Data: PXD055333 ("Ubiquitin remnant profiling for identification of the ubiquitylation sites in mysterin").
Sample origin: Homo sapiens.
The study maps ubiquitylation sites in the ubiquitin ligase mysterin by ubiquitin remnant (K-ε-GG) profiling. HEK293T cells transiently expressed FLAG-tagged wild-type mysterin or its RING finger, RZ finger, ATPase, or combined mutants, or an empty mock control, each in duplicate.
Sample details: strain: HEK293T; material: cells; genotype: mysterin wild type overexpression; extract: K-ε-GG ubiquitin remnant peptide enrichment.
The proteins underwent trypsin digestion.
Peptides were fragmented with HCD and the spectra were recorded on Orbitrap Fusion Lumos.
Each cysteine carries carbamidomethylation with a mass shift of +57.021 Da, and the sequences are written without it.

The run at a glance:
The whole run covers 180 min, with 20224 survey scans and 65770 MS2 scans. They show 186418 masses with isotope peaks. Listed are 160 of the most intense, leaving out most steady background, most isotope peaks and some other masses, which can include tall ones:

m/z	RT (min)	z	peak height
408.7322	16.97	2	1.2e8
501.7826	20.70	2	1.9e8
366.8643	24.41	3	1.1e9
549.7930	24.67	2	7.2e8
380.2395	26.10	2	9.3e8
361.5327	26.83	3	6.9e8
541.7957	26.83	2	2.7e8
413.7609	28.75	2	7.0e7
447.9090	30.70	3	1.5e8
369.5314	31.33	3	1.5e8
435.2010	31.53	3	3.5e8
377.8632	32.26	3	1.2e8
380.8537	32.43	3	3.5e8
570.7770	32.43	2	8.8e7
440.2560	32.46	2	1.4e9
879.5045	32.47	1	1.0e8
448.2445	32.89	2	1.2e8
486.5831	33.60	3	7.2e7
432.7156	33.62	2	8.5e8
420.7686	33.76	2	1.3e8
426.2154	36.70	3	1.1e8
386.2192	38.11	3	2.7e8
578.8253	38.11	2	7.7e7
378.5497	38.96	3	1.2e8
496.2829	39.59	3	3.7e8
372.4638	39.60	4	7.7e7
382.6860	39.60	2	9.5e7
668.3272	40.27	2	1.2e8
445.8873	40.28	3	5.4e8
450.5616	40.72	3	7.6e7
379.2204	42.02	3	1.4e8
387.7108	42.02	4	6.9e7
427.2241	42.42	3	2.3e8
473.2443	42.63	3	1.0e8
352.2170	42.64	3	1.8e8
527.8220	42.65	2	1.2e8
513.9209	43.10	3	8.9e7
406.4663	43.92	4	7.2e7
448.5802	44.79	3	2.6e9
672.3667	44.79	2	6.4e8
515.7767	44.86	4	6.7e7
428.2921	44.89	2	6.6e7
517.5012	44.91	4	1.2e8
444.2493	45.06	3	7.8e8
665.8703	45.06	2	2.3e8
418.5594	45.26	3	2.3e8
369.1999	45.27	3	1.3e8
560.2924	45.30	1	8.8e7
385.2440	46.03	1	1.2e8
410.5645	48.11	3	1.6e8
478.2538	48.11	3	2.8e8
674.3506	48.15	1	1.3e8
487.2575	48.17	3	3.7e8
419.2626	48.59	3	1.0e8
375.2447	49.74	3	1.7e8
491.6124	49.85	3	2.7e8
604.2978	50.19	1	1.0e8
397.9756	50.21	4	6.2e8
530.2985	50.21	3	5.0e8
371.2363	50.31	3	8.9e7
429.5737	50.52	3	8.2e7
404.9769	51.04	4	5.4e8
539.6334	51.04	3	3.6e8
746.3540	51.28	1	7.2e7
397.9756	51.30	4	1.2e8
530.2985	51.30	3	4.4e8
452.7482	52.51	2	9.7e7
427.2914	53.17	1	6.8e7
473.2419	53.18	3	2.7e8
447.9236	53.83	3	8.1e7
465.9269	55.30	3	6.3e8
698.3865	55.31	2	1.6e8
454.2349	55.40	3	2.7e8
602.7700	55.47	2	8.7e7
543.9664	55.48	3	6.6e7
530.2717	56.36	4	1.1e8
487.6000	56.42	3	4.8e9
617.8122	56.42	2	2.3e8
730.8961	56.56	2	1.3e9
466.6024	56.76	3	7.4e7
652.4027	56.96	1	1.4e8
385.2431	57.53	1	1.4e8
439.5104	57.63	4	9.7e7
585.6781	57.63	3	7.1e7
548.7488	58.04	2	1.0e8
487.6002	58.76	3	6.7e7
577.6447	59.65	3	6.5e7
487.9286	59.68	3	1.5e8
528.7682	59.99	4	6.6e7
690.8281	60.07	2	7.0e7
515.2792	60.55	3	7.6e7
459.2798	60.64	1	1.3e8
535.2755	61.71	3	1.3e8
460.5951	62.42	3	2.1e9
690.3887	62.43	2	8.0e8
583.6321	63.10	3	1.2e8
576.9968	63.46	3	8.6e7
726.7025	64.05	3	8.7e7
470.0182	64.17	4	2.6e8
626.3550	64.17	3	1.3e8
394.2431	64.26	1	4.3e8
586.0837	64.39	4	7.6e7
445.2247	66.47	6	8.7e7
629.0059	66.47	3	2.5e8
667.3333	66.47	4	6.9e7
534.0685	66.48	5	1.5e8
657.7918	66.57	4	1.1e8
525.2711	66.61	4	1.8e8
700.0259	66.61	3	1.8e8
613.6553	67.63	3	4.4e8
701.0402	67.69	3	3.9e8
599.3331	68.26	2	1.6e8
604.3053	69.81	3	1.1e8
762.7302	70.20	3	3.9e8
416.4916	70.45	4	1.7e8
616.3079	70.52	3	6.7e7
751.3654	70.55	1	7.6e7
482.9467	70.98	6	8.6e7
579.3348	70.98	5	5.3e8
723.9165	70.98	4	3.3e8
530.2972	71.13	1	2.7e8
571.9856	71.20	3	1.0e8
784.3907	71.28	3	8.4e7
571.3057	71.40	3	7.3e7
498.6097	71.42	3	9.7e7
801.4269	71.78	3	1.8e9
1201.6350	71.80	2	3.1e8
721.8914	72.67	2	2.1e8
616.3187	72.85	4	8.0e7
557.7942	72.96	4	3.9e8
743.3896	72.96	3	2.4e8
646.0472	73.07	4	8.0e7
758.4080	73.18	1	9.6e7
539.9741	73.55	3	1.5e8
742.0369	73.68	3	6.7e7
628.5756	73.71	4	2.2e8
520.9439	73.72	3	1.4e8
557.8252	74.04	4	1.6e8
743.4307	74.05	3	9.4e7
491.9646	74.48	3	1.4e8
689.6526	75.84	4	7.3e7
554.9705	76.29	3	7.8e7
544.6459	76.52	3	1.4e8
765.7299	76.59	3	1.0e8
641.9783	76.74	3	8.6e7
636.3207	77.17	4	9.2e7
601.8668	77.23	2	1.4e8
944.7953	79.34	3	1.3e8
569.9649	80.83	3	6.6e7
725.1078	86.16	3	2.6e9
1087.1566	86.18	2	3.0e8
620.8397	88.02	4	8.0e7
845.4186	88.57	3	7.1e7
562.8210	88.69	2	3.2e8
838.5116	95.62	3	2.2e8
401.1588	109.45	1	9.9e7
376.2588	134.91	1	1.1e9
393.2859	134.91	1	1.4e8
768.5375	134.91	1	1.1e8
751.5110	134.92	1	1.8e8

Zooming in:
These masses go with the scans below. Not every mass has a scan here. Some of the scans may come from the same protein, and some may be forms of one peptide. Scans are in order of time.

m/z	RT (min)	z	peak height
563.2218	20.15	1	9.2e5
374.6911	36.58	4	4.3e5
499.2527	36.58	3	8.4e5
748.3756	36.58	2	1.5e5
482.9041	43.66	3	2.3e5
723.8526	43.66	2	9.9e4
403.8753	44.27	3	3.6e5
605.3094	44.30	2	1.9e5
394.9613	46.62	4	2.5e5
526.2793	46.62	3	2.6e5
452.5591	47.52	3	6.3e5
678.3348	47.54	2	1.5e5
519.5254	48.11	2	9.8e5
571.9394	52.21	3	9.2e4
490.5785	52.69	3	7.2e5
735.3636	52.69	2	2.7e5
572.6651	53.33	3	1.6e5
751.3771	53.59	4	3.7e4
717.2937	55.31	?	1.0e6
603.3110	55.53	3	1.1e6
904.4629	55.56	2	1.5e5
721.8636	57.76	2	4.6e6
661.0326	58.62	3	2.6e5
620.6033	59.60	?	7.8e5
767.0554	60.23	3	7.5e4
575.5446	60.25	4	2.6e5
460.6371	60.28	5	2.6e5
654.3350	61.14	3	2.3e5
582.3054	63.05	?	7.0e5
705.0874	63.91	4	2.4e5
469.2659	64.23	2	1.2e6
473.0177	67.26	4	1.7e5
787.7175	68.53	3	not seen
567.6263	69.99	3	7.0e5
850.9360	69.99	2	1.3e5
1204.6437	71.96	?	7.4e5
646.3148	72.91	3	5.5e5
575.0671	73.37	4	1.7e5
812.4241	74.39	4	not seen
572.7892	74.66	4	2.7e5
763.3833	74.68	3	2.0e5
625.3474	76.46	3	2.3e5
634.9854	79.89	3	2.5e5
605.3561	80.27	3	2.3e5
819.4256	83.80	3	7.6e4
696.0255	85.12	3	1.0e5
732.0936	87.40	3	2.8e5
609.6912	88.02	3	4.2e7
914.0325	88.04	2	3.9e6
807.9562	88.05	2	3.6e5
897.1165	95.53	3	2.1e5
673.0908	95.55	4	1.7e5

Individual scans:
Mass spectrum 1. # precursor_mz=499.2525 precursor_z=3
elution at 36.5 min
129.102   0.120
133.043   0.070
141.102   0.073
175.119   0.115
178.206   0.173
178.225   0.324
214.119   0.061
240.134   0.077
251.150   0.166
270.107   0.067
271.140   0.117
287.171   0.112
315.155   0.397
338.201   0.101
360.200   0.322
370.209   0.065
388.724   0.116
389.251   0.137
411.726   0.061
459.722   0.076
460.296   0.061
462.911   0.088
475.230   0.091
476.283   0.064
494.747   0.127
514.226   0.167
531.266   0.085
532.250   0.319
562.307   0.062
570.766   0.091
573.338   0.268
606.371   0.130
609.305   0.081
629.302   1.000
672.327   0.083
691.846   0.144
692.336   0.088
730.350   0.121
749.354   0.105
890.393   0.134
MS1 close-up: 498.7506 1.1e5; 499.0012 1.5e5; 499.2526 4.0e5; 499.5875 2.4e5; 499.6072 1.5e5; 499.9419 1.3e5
Peak annotations: 133.043 (immonium C(cam)) | 175.119 (y1) | 251.150 (internal LH) | 270.107 (internal PGD) | 315.155 (y6²⁺) | 360.200 (y3) | 475.230 (y4) | 514.226 (y9²⁺) | 532.250 (y5) | 570.766 (y10²⁺) | 606.371 (b4) | 629.302 (y6) | 691.846 (y11²⁺) | 730.350 (y7) | 890.393 (y8)
Peptide candidates:
- LK(gg)LHCTPGDGQR (confidence 99%)
From: 2',5'-phosphodiesterase 12 (PDE12, Q6L8Q7)

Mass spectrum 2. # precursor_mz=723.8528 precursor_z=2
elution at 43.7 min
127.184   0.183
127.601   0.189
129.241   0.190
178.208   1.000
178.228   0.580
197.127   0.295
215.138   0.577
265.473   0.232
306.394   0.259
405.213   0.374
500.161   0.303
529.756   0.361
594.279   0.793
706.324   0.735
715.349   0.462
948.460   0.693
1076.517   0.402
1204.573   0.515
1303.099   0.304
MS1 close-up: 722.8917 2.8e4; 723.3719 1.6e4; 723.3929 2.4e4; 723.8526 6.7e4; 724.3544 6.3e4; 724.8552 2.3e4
Peak annotations: 215.138 (a2) | 405.213 (y3) | 529.756 (y7-H2O²⁺) | 594.279 (y8-NH3²⁺) | 706.324 (y5) | 715.349 (precursor-NH3²⁺) | 948.460 (y6) | 1076.517 (y7) | 1204.573 (y8)
Peptide candidates:
- EIQQK(gg)WDTER (confidence 99%)
From: Leucine--tRNA ligase, cytoplasmic (LARS1, Q9P2J5)

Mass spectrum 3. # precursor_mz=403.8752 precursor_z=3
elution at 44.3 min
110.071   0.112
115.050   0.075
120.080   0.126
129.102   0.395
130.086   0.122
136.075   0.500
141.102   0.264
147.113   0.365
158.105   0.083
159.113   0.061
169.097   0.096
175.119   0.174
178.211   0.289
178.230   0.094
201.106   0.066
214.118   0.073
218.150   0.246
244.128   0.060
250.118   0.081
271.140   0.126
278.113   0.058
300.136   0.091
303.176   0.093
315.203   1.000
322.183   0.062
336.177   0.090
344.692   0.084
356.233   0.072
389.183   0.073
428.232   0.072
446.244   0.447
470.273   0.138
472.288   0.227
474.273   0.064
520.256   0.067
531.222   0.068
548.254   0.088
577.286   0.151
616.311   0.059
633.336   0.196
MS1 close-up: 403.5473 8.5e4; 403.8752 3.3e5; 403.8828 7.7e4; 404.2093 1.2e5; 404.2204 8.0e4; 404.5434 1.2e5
Peak annotations: 129.102 (y1-H2O) | 130.086 (y1-NH3) | 136.075 (immonium Y) | 141.102 (internal PA-CO) | 147.113 (y1) | 158.105 (y3²⁺) | 169.097 (internal PA) | 218.150 (y2) | 250.118 (internal NY-CO) | 278.113 (internal NY) | 300.136 (internal MPA) | 315.203 (y3) | 356.233 (b2) | 428.232 (y4-H2O) | 446.244 (y4) | 470.273 (b3) | 577.286 (y5) | 616.311 (b4-NH3) | 633.336 (b4)
Peptide candidates:
- LK(gg)NYMMPAK (confidence 99%)
From: Leucine--tRNA ligase, cytoplasmic (LARS1, Q9P2J5)

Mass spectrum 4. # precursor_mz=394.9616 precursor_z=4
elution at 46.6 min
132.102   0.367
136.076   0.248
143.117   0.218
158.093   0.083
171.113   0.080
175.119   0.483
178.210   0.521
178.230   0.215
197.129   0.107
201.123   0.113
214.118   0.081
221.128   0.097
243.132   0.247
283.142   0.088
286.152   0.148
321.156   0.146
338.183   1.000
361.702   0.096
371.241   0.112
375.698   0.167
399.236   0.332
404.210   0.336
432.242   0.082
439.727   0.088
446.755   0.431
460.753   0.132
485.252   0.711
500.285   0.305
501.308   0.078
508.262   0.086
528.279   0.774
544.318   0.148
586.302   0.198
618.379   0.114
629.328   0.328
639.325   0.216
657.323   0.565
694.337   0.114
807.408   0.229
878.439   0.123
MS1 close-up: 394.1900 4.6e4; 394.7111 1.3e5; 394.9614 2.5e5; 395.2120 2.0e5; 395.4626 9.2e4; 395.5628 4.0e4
Peak annotations: 136.076 (immonium Y) | 143.117 (internal GL-CO) | 158.093 (y1-NH3) | 171.113 (internal GL) | 175.119 (y1) | 243.132 (y3²⁺) | 321.156 (y2-NH3) | 338.183 (y2) | 375.698 (b5²⁺) | 404.210 (b6²⁺) | 460.753 (b7²⁺) | 485.252 (y3) | 508.262 (internal K(gg)QH) | 586.302 (y4) | 639.325 (y5-H2O) | 807.408 (b6)
Peptide candidates:
- IK(gg)QHEGLATFYR (confidence 99%)
From: 2',5'-phosphodiesterase 12 (PDE12, Q6L8Q7)

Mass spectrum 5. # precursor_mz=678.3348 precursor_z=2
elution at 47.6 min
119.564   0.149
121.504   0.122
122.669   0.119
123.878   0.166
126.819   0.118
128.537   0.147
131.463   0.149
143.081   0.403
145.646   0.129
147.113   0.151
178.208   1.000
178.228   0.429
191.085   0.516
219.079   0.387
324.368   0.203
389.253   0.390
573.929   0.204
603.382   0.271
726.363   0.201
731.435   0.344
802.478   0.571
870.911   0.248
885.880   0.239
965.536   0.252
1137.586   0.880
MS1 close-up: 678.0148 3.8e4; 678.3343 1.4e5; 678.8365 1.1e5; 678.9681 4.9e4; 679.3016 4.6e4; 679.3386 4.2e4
Peak annotations: 147.113 (y1) | 191.085 (a2) | 219.079 (b2) | 389.253 (y2) | 603.382 (y4) | 731.435 (y5) | 802.478 (y6) | 965.536 (y7) | 1137.586 (y9)
Peptide candidates:
- SMGDYAQTLK(gg)K (confidence 95%)
From: Transmembrane protein 209 (TMEM209, Q96SK2)

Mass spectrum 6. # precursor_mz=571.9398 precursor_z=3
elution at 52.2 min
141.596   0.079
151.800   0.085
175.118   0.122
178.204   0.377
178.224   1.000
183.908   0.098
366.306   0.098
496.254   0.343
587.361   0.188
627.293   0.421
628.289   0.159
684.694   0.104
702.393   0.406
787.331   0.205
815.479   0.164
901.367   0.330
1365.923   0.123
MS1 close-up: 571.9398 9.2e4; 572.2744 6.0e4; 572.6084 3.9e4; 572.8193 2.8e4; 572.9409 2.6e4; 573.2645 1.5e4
Peak annotations: 175.118 (y1) | 496.254 (y4) | 627.293 (y5) | 787.331 (y6) | 901.367 (y8)
Peptide candidates:
- IK(gg)ELSQGGCMSSFR (confidence 90%)
From: Transmembrane protein 209 (TMEM209, Q96SK2)

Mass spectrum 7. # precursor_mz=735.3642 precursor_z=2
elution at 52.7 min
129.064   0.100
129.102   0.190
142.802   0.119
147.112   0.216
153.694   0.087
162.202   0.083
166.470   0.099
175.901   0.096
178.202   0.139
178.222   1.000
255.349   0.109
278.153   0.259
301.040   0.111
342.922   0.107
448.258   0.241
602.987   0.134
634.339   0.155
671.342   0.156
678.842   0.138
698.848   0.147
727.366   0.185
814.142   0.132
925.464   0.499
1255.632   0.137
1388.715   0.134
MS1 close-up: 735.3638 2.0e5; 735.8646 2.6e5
Peak annotations: 129.064 (b2) | 129.102 (y1-H2O) | 147.112 (y1) | 278.153 (y2) | 448.258 (y4) | 634.339 (y5) | 671.342 (y10²⁺) | 925.464 (y7)
Peptide candidates:
- AGSSK(gg)YQWGIMK (confidence 99%)
From: Leucine--tRNA ligase, cytoplasmic (LARS1, Q9P2J5)

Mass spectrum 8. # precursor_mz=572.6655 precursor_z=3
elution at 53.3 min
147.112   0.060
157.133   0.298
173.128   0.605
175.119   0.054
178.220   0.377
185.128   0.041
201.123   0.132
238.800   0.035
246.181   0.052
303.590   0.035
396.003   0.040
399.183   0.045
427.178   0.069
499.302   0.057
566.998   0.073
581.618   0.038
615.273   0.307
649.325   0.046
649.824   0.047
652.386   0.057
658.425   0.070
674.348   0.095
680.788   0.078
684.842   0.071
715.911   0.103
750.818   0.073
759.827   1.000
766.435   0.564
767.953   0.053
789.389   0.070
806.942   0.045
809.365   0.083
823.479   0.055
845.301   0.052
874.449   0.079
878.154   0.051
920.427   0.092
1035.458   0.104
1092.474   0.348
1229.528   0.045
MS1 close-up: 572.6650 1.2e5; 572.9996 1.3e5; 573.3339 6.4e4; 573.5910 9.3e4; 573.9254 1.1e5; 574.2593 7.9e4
Peak annotations: 147.112 (y1) | 157.133 (a2) | 173.128 (y3²⁺) | 185.128 (b2) | 246.181 (y2) | 499.302 (internal LTQR) | 658.425 (y5) | 715.911 (y11²⁺) | 766.435 (y12²⁺)
Peptide candidates:
- ALTQRPDYIK(gg)AVVK (confidence 85%)
- something unlisted (confidence 15%)
From: Anaphase-promoting complex subunit 7 (ANAPC7, Q9UJX3)

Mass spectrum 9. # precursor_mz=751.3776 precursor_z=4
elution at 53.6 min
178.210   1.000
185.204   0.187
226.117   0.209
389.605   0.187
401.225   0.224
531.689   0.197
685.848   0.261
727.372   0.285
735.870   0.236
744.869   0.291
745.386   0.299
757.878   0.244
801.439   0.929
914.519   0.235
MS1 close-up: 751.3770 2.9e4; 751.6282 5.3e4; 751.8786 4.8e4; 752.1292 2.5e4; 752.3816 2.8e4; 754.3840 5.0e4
Peak annotations: 226.117 (internal PQ) | 401.225 (y7²⁺) | 685.848 (b13-NH3²⁺) | 735.870 (b14-H2O²⁺) | 744.869 (b14²⁺) | 757.878 (y13²⁺) | 801.439 (y7) | 914.519 (y8)
Peptide candidates:
- TSK(gg)VRPSTGNSASTPQSQCLPSEIEVK (confidence 60%)
- something unlisted (confidence 40%)
From: Anaphase-promoting complex subunit 7 (ANAPC7, Q9UJX3), if the peptide is right

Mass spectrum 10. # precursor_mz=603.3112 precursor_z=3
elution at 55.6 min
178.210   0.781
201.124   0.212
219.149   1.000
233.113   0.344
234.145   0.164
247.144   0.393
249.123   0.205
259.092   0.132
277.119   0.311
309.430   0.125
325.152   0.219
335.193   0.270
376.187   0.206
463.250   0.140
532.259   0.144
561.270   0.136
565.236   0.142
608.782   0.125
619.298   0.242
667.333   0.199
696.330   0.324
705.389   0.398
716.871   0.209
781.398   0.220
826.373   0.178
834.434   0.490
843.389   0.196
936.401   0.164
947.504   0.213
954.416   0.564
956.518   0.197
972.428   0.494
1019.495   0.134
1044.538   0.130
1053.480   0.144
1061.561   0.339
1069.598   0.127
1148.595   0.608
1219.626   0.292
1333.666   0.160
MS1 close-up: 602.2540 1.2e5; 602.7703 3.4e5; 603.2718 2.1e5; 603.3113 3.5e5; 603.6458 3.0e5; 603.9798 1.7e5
Peak annotations: 219.149 (a2) | 234.145 (y2) | 247.144 (b2) | 249.123 (internal FE-CO) | 277.119 (internal FE) | 335.193 (y3) | 376.187 (b3) | 463.250 (y4) | 667.333 (y11²⁺) | 705.389 (y5) | 716.871 (y12²⁺) | 781.398 (y13²⁺) | 834.434 (y6) | 843.389 (b8-H2O) | 947.504 (y7) | 1044.538 (y8-NH3) | 1061.561 (y8) | 1148.595 (y9) | 1219.626 (y10) | 1333.666 (y11)
Peptide candidates:
- VFEVNASNLEK(gg)QTSK (confidence 99%)
From: Leucine--tRNA ligase, cytoplasmic (LARS1, Q9P2J5)

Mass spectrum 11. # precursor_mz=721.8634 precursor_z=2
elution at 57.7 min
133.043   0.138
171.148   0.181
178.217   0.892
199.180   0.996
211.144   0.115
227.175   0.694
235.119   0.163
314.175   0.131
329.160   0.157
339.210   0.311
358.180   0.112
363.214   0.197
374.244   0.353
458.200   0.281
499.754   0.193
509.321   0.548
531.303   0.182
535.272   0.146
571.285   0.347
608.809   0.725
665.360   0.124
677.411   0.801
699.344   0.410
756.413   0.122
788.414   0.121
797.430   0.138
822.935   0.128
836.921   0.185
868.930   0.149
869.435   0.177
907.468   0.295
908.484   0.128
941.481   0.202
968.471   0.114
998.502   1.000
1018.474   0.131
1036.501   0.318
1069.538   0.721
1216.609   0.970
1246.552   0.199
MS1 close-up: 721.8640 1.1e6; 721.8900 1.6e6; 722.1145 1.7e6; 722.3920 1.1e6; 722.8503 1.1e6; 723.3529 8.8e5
Peak annotations: -
Peptide candidates: no peptide assigned

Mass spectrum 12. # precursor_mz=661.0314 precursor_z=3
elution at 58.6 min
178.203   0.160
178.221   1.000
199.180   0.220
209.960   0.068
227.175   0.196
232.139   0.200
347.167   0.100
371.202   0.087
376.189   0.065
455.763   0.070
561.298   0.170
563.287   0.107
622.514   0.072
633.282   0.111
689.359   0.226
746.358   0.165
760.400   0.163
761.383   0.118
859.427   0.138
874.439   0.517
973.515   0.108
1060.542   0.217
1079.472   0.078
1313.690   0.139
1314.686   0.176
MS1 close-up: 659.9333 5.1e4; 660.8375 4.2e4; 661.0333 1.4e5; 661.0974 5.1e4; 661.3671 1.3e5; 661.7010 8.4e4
Peak annotations: 199.180 (a2) | 227.175 (b2) | 232.139 (y2) | 347.167 (y3) | 371.202 (internal K(gg)Q) | 561.298 (y5) | 689.359 (y6) | 760.400 (y7) | 874.439 (y8) | 973.515 (y9) | 1060.542 (y10) | 1313.690 (y13) | 1314.686 (y13+i)
Peptide candidates:
- LLAK(gg)QPGVSVNAQTLDGR (confidence 99%)
From: Receptor-interacting serine/threonine-protein kinase 4 (RIPK4, P57078)

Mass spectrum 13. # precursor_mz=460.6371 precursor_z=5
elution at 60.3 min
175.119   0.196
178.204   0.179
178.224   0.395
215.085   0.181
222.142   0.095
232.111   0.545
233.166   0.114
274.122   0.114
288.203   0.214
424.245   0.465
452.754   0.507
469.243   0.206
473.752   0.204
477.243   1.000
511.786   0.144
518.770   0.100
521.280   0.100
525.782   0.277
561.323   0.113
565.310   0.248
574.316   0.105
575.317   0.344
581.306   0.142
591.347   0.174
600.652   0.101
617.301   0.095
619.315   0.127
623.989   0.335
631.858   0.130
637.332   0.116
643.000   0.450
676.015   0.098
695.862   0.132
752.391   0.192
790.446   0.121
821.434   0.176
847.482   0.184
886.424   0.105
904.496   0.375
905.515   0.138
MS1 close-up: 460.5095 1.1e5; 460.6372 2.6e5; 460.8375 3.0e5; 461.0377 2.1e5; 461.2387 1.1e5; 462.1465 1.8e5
Peak annotations: 175.119 (y1) | 274.122 (b2) | 288.203 (y2) | 452.754 (y7²⁺) | 521.280 (y8²⁺) | 565.310 (y5) | 581.306 (y13³⁺) | 617.301 (internal PK(gg)GGY) | 619.315 (y14³⁺) | 643.000 (y15³⁺) | 676.015 (y16³⁺) | 695.862 (y10²⁺) | 752.391 (y11²⁺) | 904.496 (y7)
Peptide candidates:
- ICVANTHLYWHPK(gg)GGYIR (confidence 99%)
From: 2',5'-phosphodiesterase 12 (PDE12, Q6L8Q7)

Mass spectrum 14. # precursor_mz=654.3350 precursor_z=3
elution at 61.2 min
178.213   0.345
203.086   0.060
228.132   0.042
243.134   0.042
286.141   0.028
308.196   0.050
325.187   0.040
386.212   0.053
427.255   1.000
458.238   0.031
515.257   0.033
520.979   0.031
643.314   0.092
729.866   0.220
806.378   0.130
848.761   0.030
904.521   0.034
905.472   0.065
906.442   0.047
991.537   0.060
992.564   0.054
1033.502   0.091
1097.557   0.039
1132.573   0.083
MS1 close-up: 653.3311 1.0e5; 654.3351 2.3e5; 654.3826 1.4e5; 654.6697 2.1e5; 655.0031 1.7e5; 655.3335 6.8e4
Peak annotations: 386.212 (y3) | 515.257 (y4) | 643.314 (y5) | 806.378 (y6) | 1033.502 (y8) | 1132.573 (y9)
Peptide candidates:
- LGVEMGK(gg)VQVYQEPNR (confidence 90%)
From: Phosphoribosyl pyrophosphate synthase-associated protein 2 (PRPSAP2, O60256)

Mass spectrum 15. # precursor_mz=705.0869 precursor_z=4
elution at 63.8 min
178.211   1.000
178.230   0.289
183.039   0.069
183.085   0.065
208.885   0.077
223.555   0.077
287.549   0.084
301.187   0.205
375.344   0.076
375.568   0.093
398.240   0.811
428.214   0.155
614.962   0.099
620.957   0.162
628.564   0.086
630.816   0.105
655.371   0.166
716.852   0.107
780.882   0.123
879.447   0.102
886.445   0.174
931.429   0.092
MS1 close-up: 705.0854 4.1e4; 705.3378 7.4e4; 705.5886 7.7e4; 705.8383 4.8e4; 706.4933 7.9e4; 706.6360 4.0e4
Peak annotations: 301.187 (y3) | 398.240 (y4) | 620.957 (b16³⁺) | 630.816 (b10²⁺) | 655.371 (y7) | 716.852 (b12²⁺) | 780.882 (b13²⁺) | 886.445 (y9)
Peptide candidates:
- TAK(gg)GDLHYFIN(deam)GQDQGAACSGLPPGK (confidence 85%)
- something unlisted (confidence 15%)
From: Neuralized-like protein 4 (NEURL4, Q96JN8)

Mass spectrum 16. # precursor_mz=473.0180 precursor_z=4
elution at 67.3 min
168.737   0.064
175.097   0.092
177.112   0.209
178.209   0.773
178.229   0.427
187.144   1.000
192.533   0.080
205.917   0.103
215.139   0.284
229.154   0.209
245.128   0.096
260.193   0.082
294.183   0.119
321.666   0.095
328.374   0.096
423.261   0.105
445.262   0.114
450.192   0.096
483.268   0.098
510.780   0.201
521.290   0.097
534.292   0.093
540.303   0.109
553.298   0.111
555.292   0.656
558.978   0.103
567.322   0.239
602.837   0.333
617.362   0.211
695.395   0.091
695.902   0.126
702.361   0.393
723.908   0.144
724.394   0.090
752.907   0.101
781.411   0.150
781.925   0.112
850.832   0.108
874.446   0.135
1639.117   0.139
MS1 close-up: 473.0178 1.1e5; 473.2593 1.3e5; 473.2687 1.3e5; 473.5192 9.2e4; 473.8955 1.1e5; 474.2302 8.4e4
Peak annotations: 187.144 (a2) | 215.139 (b2) | 260.193 (y2) | 423.261 (y3) | 483.268 (internal TQRP) | 510.780 (y8²⁺) | 521.290 (y12³⁺) | 558.978 (y13³⁺) | 567.322 (y9²⁺) | 602.837 (y10²⁺) | 723.908 (y11²⁺) | 781.411 (y12²⁺)
Peptide candidates:
- TLLDK(gg)ALTQRPDYIK (confidence 99%)
From: Anaphase-promoting complex subunit 7 (ANAPC7, Q9UJX3)

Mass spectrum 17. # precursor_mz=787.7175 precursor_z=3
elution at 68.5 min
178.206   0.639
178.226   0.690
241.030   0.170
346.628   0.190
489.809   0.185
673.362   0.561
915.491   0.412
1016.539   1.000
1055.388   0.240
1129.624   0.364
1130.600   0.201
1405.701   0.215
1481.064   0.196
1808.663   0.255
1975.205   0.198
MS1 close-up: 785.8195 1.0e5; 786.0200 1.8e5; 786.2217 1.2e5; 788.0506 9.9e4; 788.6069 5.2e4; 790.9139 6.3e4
Peak annotations: 673.362 (y5) | 915.491 (y7) | 1016.539 (y8) | 1129.624 (y9)
Peptide candidates:
- ETCDQK(gg)DLQITEIQEQLR (confidence 60%)
- something unlisted (confidence 40%)
From: BRCA1-associated protein (BRAP, Q7Z569), if the peptide is right

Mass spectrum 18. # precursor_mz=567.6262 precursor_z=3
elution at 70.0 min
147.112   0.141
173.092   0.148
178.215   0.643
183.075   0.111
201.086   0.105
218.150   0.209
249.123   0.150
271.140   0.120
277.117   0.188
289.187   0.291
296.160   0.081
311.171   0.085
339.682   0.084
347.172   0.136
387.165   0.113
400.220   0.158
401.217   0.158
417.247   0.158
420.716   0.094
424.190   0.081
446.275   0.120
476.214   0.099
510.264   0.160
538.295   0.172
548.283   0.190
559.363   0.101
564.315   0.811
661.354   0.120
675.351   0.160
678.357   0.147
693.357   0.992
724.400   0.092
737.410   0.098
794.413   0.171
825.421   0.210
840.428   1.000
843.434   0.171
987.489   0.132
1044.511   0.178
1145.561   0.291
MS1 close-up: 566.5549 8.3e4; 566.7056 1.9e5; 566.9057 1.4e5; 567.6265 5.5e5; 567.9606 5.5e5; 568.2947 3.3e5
Peak annotations: 147.112 (y1) | 173.092 (a2) | 183.075 (b2-H2O) | 201.086 (b2) | 218.150 (y2) | 249.123 (internal FE-CO) | 271.140 (internal QAA) | 277.117 (internal FE) | 289.187 (y3) | 296.160 (b3-H2O) | 347.172 (internal FQA) | 400.220 (y4-NH3) | 401.217 (internal K(gg)TG) | 417.247 (y4) | 420.716 (y7²⁺) | 424.190 (internal FFE) | 476.214 (internal EFQA) | 538.295 (b4-H2O) | 548.283 (internal K(gg)TGF) | 564.315 (y5) | 675.351 (y6-H2O) | 693.357 (y6) | 840.428 (y7) | 843.434 (b7-H2O) | 987.489 (y8) | 1044.511 (y9) | 1145.561 (y10)
Peptide candidates:
- EALK(gg)TGFFEFQAAK (confidence 99%)
From: Leucine--tRNA ligase, cytoplasmic (LARS1, Q9P2J5)

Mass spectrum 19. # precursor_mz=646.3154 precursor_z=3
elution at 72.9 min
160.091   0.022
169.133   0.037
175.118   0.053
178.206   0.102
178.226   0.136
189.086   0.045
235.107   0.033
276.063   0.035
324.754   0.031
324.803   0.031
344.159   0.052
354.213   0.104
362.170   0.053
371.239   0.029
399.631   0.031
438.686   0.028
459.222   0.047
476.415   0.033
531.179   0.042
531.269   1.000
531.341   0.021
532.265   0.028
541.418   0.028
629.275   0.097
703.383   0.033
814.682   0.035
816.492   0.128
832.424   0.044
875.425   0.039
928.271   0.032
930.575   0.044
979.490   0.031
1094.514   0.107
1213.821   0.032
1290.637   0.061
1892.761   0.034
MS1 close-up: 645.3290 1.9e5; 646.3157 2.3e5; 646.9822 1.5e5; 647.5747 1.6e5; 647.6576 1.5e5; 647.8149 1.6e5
Peak annotations: 189.086 (b2) | 703.383 (y5) | 832.424 (y6) | 979.490 (y7) | 1094.514 (y8) | 1290.637 (y10)
Peptide candidates:
- STSK(gg)EPVDFEQWIEK (confidence 90%)
From: Intraflagellar transport protein 25 homolog (IFT25, Q9Y547)

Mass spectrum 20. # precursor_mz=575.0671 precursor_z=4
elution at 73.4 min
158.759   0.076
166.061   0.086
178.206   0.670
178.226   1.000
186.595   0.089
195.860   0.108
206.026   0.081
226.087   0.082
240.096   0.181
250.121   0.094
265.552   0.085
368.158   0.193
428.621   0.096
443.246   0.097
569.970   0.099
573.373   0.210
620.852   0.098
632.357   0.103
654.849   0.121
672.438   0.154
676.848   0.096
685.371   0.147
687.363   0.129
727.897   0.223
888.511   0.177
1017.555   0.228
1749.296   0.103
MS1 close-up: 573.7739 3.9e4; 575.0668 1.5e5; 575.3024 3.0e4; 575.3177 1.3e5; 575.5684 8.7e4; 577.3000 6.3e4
Peak annotations: 240.096 (b2-H2O) | 368.158 (b3-H2O) | 573.373 (y5) | 620.852 (y11-H2O²⁺) | 672.438 (y6) | 685.371 (y12-NH3²⁺) | 888.511 (y8) | 1017.555 (y9)
Peptide candidates:
- EQQLGLK(gg)QQIESEVANLKK (confidence 60%)
- something unlisted (confidence 40%)
From: COP9 signalosome complex subunit 7a (COPS7A, Q9UBW8), if the peptide is right

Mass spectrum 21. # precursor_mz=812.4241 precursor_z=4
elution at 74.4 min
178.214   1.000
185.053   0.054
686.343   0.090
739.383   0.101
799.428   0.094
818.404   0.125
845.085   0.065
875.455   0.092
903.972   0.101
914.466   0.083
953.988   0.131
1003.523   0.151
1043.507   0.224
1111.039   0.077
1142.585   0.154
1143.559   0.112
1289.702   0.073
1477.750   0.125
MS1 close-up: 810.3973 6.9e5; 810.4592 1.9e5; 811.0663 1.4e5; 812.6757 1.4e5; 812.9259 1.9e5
Peak annotations: 686.343 (b6) | 739.383 (y11²⁺) | 799.428 (b7) | 914.466 (b8) | 953.988 (y15²⁺) | 1003.523 (y16²⁺) | 1043.507 (b9) | 1477.750 (y11)
Peptide candidates:
- RIEESAIDEVVVTNTIPHEVQK(gg)LQCPK (confidence 85%)
- something unlisted (confidence 15%)
From: Phosphoribosyl pyrophosphate synthase-associated protein 2 (PRPSAP2, O60256)

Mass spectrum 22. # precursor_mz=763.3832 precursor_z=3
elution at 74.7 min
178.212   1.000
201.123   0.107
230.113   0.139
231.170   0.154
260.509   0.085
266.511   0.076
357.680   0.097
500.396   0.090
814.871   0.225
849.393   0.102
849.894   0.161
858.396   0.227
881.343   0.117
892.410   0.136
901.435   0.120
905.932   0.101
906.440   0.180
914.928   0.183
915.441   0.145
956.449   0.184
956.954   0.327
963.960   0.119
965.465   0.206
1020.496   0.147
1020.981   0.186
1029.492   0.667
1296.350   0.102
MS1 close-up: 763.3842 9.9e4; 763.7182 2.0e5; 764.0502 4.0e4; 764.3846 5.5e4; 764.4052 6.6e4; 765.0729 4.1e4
Peak annotations: 201.123 (internal IS) | 230.113 (internal TQ) | 231.170 (y2) | 814.871 (b13²⁺) | 849.393 (b14-H2O²⁺) | 849.894 (b14-NH3²⁺) | 858.396 (b14²⁺) | 881.343 (b7) | 905.932 (b15-H2O²⁺) | 906.440 (b15-H2O²⁺+i) | 914.928 (b15²⁺) | 956.449 (b16-H2O²⁺) | 956.954 (b16-NH3²⁺) | 965.465 (b16²⁺) | 1020.496 (b17-H2O²⁺) | 1020.981 (b17-NH3²⁺) | 1029.492 (b17²⁺)
Peptide candidates:
- TMDRFDDHK(gg)GPTISLTQIV (confidence 90%)
From: V-type proton ATPase subunit S1 (ATP6AP1, Q15904)

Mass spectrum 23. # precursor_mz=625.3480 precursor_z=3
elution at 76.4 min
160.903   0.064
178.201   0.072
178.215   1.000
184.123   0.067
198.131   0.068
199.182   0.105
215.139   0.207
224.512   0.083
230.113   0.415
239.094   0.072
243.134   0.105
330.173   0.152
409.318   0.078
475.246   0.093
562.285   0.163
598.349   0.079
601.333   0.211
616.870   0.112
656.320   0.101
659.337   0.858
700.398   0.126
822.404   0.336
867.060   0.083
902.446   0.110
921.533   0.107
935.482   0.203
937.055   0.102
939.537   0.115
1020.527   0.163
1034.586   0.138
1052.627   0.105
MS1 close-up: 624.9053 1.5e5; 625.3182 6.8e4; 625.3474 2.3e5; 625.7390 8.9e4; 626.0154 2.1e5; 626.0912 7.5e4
Peak annotations: 215.139 (a2) | 243.134 (b2) | 330.173 (y6²⁺) | 475.246 (y4) | 562.285 (y5) | 659.337 (y6) | 700.398 (b11²⁺) | 822.404 (y7) | 921.533 (b7-H2O) | 935.482 (y8) | 939.537 (b7) | 1052.627 (b8)
Peptide candidates:
- ELLEK(gg)LVLYPSAQEK (confidence 90%)
From: 2',5'-phosphodiesterase 12 (PDE12, Q6L8Q7)

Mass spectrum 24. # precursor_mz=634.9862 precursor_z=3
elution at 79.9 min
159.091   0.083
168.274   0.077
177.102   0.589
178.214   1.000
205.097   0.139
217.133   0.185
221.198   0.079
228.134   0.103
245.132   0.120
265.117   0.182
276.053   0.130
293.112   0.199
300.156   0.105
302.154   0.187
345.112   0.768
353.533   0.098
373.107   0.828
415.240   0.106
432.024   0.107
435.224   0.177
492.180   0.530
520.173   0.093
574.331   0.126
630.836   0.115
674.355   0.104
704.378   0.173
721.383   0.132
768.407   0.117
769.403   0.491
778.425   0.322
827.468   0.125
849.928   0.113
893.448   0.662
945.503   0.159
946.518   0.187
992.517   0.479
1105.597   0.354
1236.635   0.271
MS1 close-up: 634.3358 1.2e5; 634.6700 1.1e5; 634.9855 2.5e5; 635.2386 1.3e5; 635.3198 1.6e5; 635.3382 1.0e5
Peak annotations: 177.102 (a2) | 205.097 (b2) | 300.156 (internal EGI) | 302.154 (internal GIM) | 415.240 (internal GIML) | 574.331 (y4) | 704.378 (y5-NH3) | 768.407 (y13²⁺) | 778.425 (y6) | 849.928 (y14²⁺) | 893.448 (y7) | 992.517 (y8) | 1105.597 (y9) | 1236.635 (y10)
Peptide candidates:
- GFYEGIMLVDGFK(gg)GQK (confidence 80%)
- GFYEGIMLVDGFKGQK(gg) (confidence 20%)
From: Leucine--tRNA ligase, cytoplasmic (LARS1, Q9P2J5)

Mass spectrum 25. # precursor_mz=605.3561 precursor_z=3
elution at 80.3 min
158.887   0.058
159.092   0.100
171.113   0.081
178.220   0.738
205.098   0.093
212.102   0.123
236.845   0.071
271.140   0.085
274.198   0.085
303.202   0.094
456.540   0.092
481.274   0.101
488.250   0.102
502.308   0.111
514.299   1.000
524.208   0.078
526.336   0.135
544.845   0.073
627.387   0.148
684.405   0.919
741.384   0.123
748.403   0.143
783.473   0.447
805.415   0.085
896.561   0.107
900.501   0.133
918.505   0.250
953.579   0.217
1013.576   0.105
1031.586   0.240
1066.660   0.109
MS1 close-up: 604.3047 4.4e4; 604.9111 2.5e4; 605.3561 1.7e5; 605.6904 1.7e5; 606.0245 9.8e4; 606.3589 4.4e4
Peak annotations: 171.113 (internal IG) | 205.098 (b2) | 212.102 (internal PN) | 271.140 (internal NVG) | 303.202 (y3) | 488.250 (b5-H2O) | 514.299 (y5) | 526.336 (internal LK(gg)IG) | 627.387 (y6) | 684.405 (y7) | 748.403 (b6) | 783.473 (y8) | 896.561 (y9) | 900.501 (b8-H2O) | 918.505 (b8) | 953.579 (y10) | 1013.576 (b9-H2O) | 1031.586 (b9) | 1066.660 (y11)
Peptide candidates:
- FGTSLK(gg)IGIVGLPNVGK (confidence 99%)
From: Obg-like ATPase 1 (OLA1, Q9NTK5)

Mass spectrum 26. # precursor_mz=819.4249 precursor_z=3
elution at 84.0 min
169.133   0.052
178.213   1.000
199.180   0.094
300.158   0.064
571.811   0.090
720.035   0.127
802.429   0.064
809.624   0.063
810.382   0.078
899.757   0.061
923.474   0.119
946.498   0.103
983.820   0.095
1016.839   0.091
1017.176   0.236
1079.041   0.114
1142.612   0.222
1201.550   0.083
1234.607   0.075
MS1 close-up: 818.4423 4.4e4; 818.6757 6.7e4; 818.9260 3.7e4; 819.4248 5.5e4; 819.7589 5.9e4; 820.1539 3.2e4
Peak annotations: 300.158 (b3) | 571.811 (y10²⁺) | 946.498 (y8) | 1079.041 (y19²⁺) | 1142.612 (y10) | 1201.550 (b11)
Peptide candidates:
- AEVLK(gg)SEDGASLPVMDLTELPK (confidence 60%)
- something unlisted (confidence 40%)
From: BRCA1-associated protein (BRAP, Q7Z569), if the peptide is right

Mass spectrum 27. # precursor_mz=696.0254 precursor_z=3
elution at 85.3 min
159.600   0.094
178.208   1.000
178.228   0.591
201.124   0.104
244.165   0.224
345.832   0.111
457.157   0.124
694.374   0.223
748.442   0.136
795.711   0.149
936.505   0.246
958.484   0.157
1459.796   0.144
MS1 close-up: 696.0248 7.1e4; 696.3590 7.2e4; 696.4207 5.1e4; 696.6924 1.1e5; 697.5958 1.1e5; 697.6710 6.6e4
Peak annotations: 457.157 (internal PEDD) | 694.374 (y5) | 936.505 (y6) | 958.484 (y15²⁺) | 1459.796 (y11)
Peptide candidates:
- GLPEDDPDIVVK(gg)GWLYR (confidence 90%)
From: Pleckstrin homology domain-containing family H member 3 (PLEKHH3, Q7Z736)

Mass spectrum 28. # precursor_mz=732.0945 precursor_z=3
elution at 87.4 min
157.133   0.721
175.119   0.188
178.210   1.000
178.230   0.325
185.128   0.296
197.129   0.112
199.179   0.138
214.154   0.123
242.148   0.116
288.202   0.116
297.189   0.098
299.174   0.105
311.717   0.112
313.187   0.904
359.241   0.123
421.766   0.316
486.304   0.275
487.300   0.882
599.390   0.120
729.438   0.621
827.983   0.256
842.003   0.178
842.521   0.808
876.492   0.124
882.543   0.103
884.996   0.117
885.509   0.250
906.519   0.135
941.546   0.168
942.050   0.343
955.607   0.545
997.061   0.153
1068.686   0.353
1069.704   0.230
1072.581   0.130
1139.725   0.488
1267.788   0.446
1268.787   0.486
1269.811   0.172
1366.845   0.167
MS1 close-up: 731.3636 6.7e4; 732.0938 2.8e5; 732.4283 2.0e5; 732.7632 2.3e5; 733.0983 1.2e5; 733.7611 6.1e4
Peak annotations: 157.133 (a2) | 175.119 (y1) | 185.128 (b2) | 214.154 (internal IQ-CO) | 242.148 (internal IQ) | 288.202 (y2) | 299.174 (internal VQA) | 313.187 (b3) | 359.241 (y3) | 421.766 (y7²⁺) | 487.300 (y5) | 729.438 (y6) | 827.983 (y15²⁺) | 842.521 (y7) | 876.492 (y16-NH3²⁺) | 884.996 (y16²⁺) | 941.546 (y17²⁺) | 942.050 (y17²⁺+i) | 955.607 (y8) | 997.061 (y18-NH3²⁺) | 1068.686 (y9) | 1139.725 (y10) | 1267.788 (y11) | 1268.787 (y11+i) | 1366.845 (y12)
Peptide candidates:
- AIQLNSNSVQALLLK(gg)GAALR (confidence 99%)
From: Anaphase-promoting complex subunit 7 (ANAPC7, Q9UJX3)

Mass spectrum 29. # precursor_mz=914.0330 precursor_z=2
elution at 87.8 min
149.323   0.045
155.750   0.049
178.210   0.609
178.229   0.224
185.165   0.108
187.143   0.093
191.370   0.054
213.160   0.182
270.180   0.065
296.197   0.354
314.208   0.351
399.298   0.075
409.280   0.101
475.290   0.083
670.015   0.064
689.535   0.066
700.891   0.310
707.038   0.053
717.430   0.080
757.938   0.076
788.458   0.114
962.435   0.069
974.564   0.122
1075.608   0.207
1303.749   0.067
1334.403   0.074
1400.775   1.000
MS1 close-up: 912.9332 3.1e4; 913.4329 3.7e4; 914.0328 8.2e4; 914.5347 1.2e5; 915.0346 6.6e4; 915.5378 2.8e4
Peak annotations: 185.165 (a2) | 213.160 (b2) | 296.197 (b3-H2O) | 314.208 (b3) | 409.280 (b4-H2O) | 475.290 (y5) | 700.891 (y13²⁺) | 717.430 (y6) | 788.458 (y7) | 974.564 (y9) | 1075.608 (y10) | 1400.775 (y13)
Peptide candidates:
- LVTLPDITSVAK(gg)SLGAK (confidence 98%)
From: Serine dehydratase-like (SDSL, Q96GA7)

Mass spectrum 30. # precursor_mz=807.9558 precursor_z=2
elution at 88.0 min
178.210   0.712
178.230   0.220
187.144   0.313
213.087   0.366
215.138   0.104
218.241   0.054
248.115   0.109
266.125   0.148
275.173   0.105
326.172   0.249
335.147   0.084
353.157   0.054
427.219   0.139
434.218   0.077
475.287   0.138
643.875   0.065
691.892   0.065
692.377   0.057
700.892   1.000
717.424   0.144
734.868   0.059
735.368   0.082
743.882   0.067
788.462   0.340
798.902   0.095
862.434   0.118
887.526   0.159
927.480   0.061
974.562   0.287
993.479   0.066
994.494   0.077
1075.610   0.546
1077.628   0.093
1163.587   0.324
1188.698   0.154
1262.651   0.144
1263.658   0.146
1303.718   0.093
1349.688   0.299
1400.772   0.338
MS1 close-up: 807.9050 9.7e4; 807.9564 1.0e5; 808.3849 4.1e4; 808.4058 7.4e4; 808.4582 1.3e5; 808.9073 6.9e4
Compared with scan 29, the neutral mass is about 212.15 Da lighter. The two peak together, so the shorter may have broken off the longer in the ion source. Shared peaks include scan 29's y5, y6, y7, y9, y10, y13 and y13²⁺.
Peak annotations: 187.144 (a2) | 213.087 (internal PD) | 215.138 (b2) | 275.173 (y3) | 326.172 (internal LPD) | 427.219 (b4) | 475.287 (y5) | 691.892 (y13-H2O²⁺) | 692.377 (y13-NH3²⁺) | 700.892 (y13²⁺) | 717.424 (y6) | 788.462 (y7) | 887.526 (y8) | 974.562 (y9) | 1075.610 (y10) | 1188.698 (y11) | 1303.718 (y12) | 1400.772 (y13)
Peptide candidates:
- TLPDITSVAK(gg)SLGAK (confidence 99%)
From: Serine dehydratase-like (SDSL, Q96GA7)

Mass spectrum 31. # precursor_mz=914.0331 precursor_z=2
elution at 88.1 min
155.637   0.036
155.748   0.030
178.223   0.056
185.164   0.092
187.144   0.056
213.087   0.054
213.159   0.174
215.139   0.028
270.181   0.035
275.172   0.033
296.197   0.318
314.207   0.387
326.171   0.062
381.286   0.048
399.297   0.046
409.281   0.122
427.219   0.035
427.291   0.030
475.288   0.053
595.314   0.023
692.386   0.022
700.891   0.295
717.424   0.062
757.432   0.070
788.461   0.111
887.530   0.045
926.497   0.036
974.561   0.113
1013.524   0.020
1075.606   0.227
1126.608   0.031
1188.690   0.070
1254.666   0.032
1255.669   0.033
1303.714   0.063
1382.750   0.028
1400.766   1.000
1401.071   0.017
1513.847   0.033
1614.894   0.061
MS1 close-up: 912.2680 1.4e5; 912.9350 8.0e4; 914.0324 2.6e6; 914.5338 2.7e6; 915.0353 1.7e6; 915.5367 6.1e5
The same precursor as scan 29 and at about the same time. The peaks in common include scan 29's b3, y5, y6, y7, y9, y10, y13 and y13²⁺.
Peak annotations: 185.164 (a2) | 187.144 (internal TL-CO) | 213.087 (internal PD) | 213.159 (b2) | 215.139 (internal TL) | 275.172 (y3) | 296.197 (b3-H2O) | 314.207 (b3) | 326.171 (internal LPD) | 399.297 (a4) | 409.281 (b4-H2O) | 427.219 (internal TLPD) | 427.291 (b4) | 475.288 (y5) | 692.386 (y13-NH3²⁺) | 700.891 (y13²⁺) | 717.424 (y6) | 757.432 (y14²⁺) | 788.461 (y7) | 887.530 (y8) | 974.561 (y9) | 1075.606 (y10) | 1188.690 (y11) | 1303.714 (y12) | 1382.750 (y13-H2O) | 1400.766 (y13) | 1513.847 (y14) | 1614.894 (y15)
Peptide candidates:
- LVTLPDITSVAK(gg)SLGAK (confidence 99%)
From: Serine dehydratase-like (SDSL, Q96GA7)

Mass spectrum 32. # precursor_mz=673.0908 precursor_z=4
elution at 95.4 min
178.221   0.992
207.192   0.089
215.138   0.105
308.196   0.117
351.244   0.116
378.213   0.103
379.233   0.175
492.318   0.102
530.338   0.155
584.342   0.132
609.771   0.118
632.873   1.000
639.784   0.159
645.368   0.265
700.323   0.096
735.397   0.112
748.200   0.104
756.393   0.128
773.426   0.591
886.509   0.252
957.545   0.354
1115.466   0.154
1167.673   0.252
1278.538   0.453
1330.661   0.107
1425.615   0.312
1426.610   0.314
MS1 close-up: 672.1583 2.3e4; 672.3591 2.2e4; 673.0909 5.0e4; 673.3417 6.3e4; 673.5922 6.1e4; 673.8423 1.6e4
Peak annotations: 308.196 (internal PPL) | 378.213 (y5-H2O²⁺) | 379.233 (internal PPLA) | 492.318 (internal PPLAI) | 530.338 (y3) | 584.342 (y9²⁺) | 632.873 (y10²⁺) | 639.784 (b10²⁺) | 645.368 (y4) | 756.393 (y5-NH3) | 773.426 (y5) | 886.509 (y6) | 957.545 (y7) | 1115.466 (b9) | 1167.673 (y9) | 1278.538 (b10) | 1425.615 (b11) | 1426.610 (b11+i)
Peptide candidates:
- FSEAEHWLDYFPPLAIQDLK(gg)R (confidence 90%)
From: Leucine--tRNA ligase, cytoplasmic (LARS1, Q9P2J5)

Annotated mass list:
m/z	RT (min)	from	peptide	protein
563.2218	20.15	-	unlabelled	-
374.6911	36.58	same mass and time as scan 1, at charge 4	LK(gg)LHCTPGDGQR	PDE12
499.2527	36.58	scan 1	LK(gg)LHCTPGDGQR	PDE12
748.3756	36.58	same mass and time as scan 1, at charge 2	LK(gg)LHCTPGDGQR	PDE12
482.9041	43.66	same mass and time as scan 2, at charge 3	EIQQK(gg)WDTER	LARS1
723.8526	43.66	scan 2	EIQQK(gg)WDTER	LARS1
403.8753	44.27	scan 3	LK(gg)NYMMPAK	LARS1
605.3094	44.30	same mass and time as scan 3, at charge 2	LK(gg)NYMMPAK	LARS1
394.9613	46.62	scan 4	IK(gg)QHEGLATFYR	PDE12
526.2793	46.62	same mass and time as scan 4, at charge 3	IK(gg)QHEGLATFYR	PDE12
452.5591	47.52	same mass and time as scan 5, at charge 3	SMGDYAQTLK(gg)K	TMEM209
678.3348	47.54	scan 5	SMGDYAQTLK(gg)K	TMEM209
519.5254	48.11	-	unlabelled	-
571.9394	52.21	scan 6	IK(gg)ELSQGGCMSSFR	TMEM209
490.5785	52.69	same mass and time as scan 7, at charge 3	AGSSK(gg)YQWGIMK	LARS1
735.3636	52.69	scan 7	AGSSK(gg)YQWGIMK	LARS1
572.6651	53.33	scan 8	ALTQRPDYIK(gg)AVVK	ANAPC7
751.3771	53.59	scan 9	TSK(gg)VRPSTGNSASTPQSQCLPSEIEVK (uncertain)	ANAPC7, if the peptide is right
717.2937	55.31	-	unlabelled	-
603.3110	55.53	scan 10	VFEVNASNLEK(gg)QTSK	LARS1
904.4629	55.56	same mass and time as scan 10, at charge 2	VFEVNASNLEK(gg)QTSK	LARS1
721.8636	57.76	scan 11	unlabelled	-
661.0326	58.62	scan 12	LLAK(gg)QPGVSVNAQTLDGR	RIPK4
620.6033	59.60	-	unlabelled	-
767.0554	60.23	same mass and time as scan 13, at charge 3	ICVANTHLYWHPK(gg)GGYIR	PDE12
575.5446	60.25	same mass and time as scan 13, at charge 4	ICVANTHLYWHPK(gg)GGYIR	PDE12
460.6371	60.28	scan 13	ICVANTHLYWHPK(gg)GGYIR	PDE12
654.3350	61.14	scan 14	LGVEMGK(gg)VQVYQEPNR	PRPSAP2
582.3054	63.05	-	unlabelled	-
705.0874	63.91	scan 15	TAK(gg)GDLHYFIN(deam)GQDQGAACSGLPPGK	NEURL4
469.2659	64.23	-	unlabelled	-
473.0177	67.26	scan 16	TLLDK(gg)ALTQRPDYIK	ANAPC7
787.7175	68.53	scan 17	ETCDQK(gg)DLQITEIQEQLR (uncertain)	BRAP, if the peptide is right
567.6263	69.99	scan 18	EALK(gg)TGFFEFQAAK	LARS1
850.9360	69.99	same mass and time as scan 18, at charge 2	EALK(gg)TGFFEFQAAK	LARS1
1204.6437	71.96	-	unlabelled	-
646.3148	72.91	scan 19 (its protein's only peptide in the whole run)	STSK(gg)EPVDFEQWIEK	IFT25 (rests on one peptide)
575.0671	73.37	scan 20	EQQLGLK(gg)QQIESEVANLKK (uncertain)	COPS7A, if the peptide is right
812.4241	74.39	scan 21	RIEESAIDEVVVTNTIPHEVQK(gg)LQCPK	PRPSAP2
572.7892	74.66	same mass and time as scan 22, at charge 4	TMDRFDDHK(gg)GPTISLTQIV	ATP6AP1
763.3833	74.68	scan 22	TMDRFDDHK(gg)GPTISLTQIV	ATP6AP1
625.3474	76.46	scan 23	ELLEK(gg)LVLYPSAQEK	PDE12
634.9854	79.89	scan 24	GFYEGIMLVDGFK(gg)GQK (site uncertain)	LARS1
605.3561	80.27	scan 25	FGTSLK(gg)IGIVGLPNVGK	OLA1
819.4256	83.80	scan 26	AEVLK(gg)SEDGASLPVMDLTELPK (uncertain)	BRAP, if the peptide is right
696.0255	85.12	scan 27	GLPEDDPDIVVK(gg)GWLYR	PLEKHH3
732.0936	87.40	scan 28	AIQLNSNSVQALLLK(gg)GAALR	ANAPC7
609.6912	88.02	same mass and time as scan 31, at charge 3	LVTLPDITSVAK(gg)SLGAK	SDSL
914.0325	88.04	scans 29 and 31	LVTLPDITSVAK(gg)SLGAK	SDSL
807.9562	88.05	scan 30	TLPDITSVAK(gg)SLGAK	SDSL
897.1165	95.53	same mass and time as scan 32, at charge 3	FSEAEHWLDYFPPLAIQDLK(gg)R	LARS1
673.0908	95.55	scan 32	FSEAEHWLDYFPPLAIQDLK(gg)R	LARS1

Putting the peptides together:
- Scans 1, 4, 13 and 23: 4 peptides of 2',5'-phosphodiesterase 12 (PDE12, Q6L8Q7). These scans cover residues 246-257, 376-387, 413-427 and 450-467 of its 609 residues.
- Scans 2, 3, 7, 10, 18, 24 and 32: 7 peptides of Leucine--tRNA ligase, cytoplasmic (LARS1, Q9P2J5). These scans cover residues 19-43, 151-162, 174-194, 471-486, 819-832 and 913-921 of its 1176 residues.
- Scans 5 and 6: 2 peptides of Transmembrane protein 209 (TMEM209, Q96SK2). These scans cover residues 278-288 and 414-427 of its 561 residues.
- Scans 8, 16 and 28: 3 peptides of Anaphase-promoting complex subunit 7 (ANAPC7, Q9UJX3). These scans cover residues 331-350 and 429-447 of its 565 residues. Scan 9 may belong here too.
- Scans 14 and 21: 2 peptides of Phosphoribosyl pyrophosphate synthase-associated protein 2 (PRPSAP2, O60256). These scans cover residues 42-57 and 309-335 of its 369 residues.
- Scans 29, 30 and 31: 2 peptides of Serine dehydratase-like (SDSL, Q96GA7). These scans cover residues 216-232 of its 329 residues.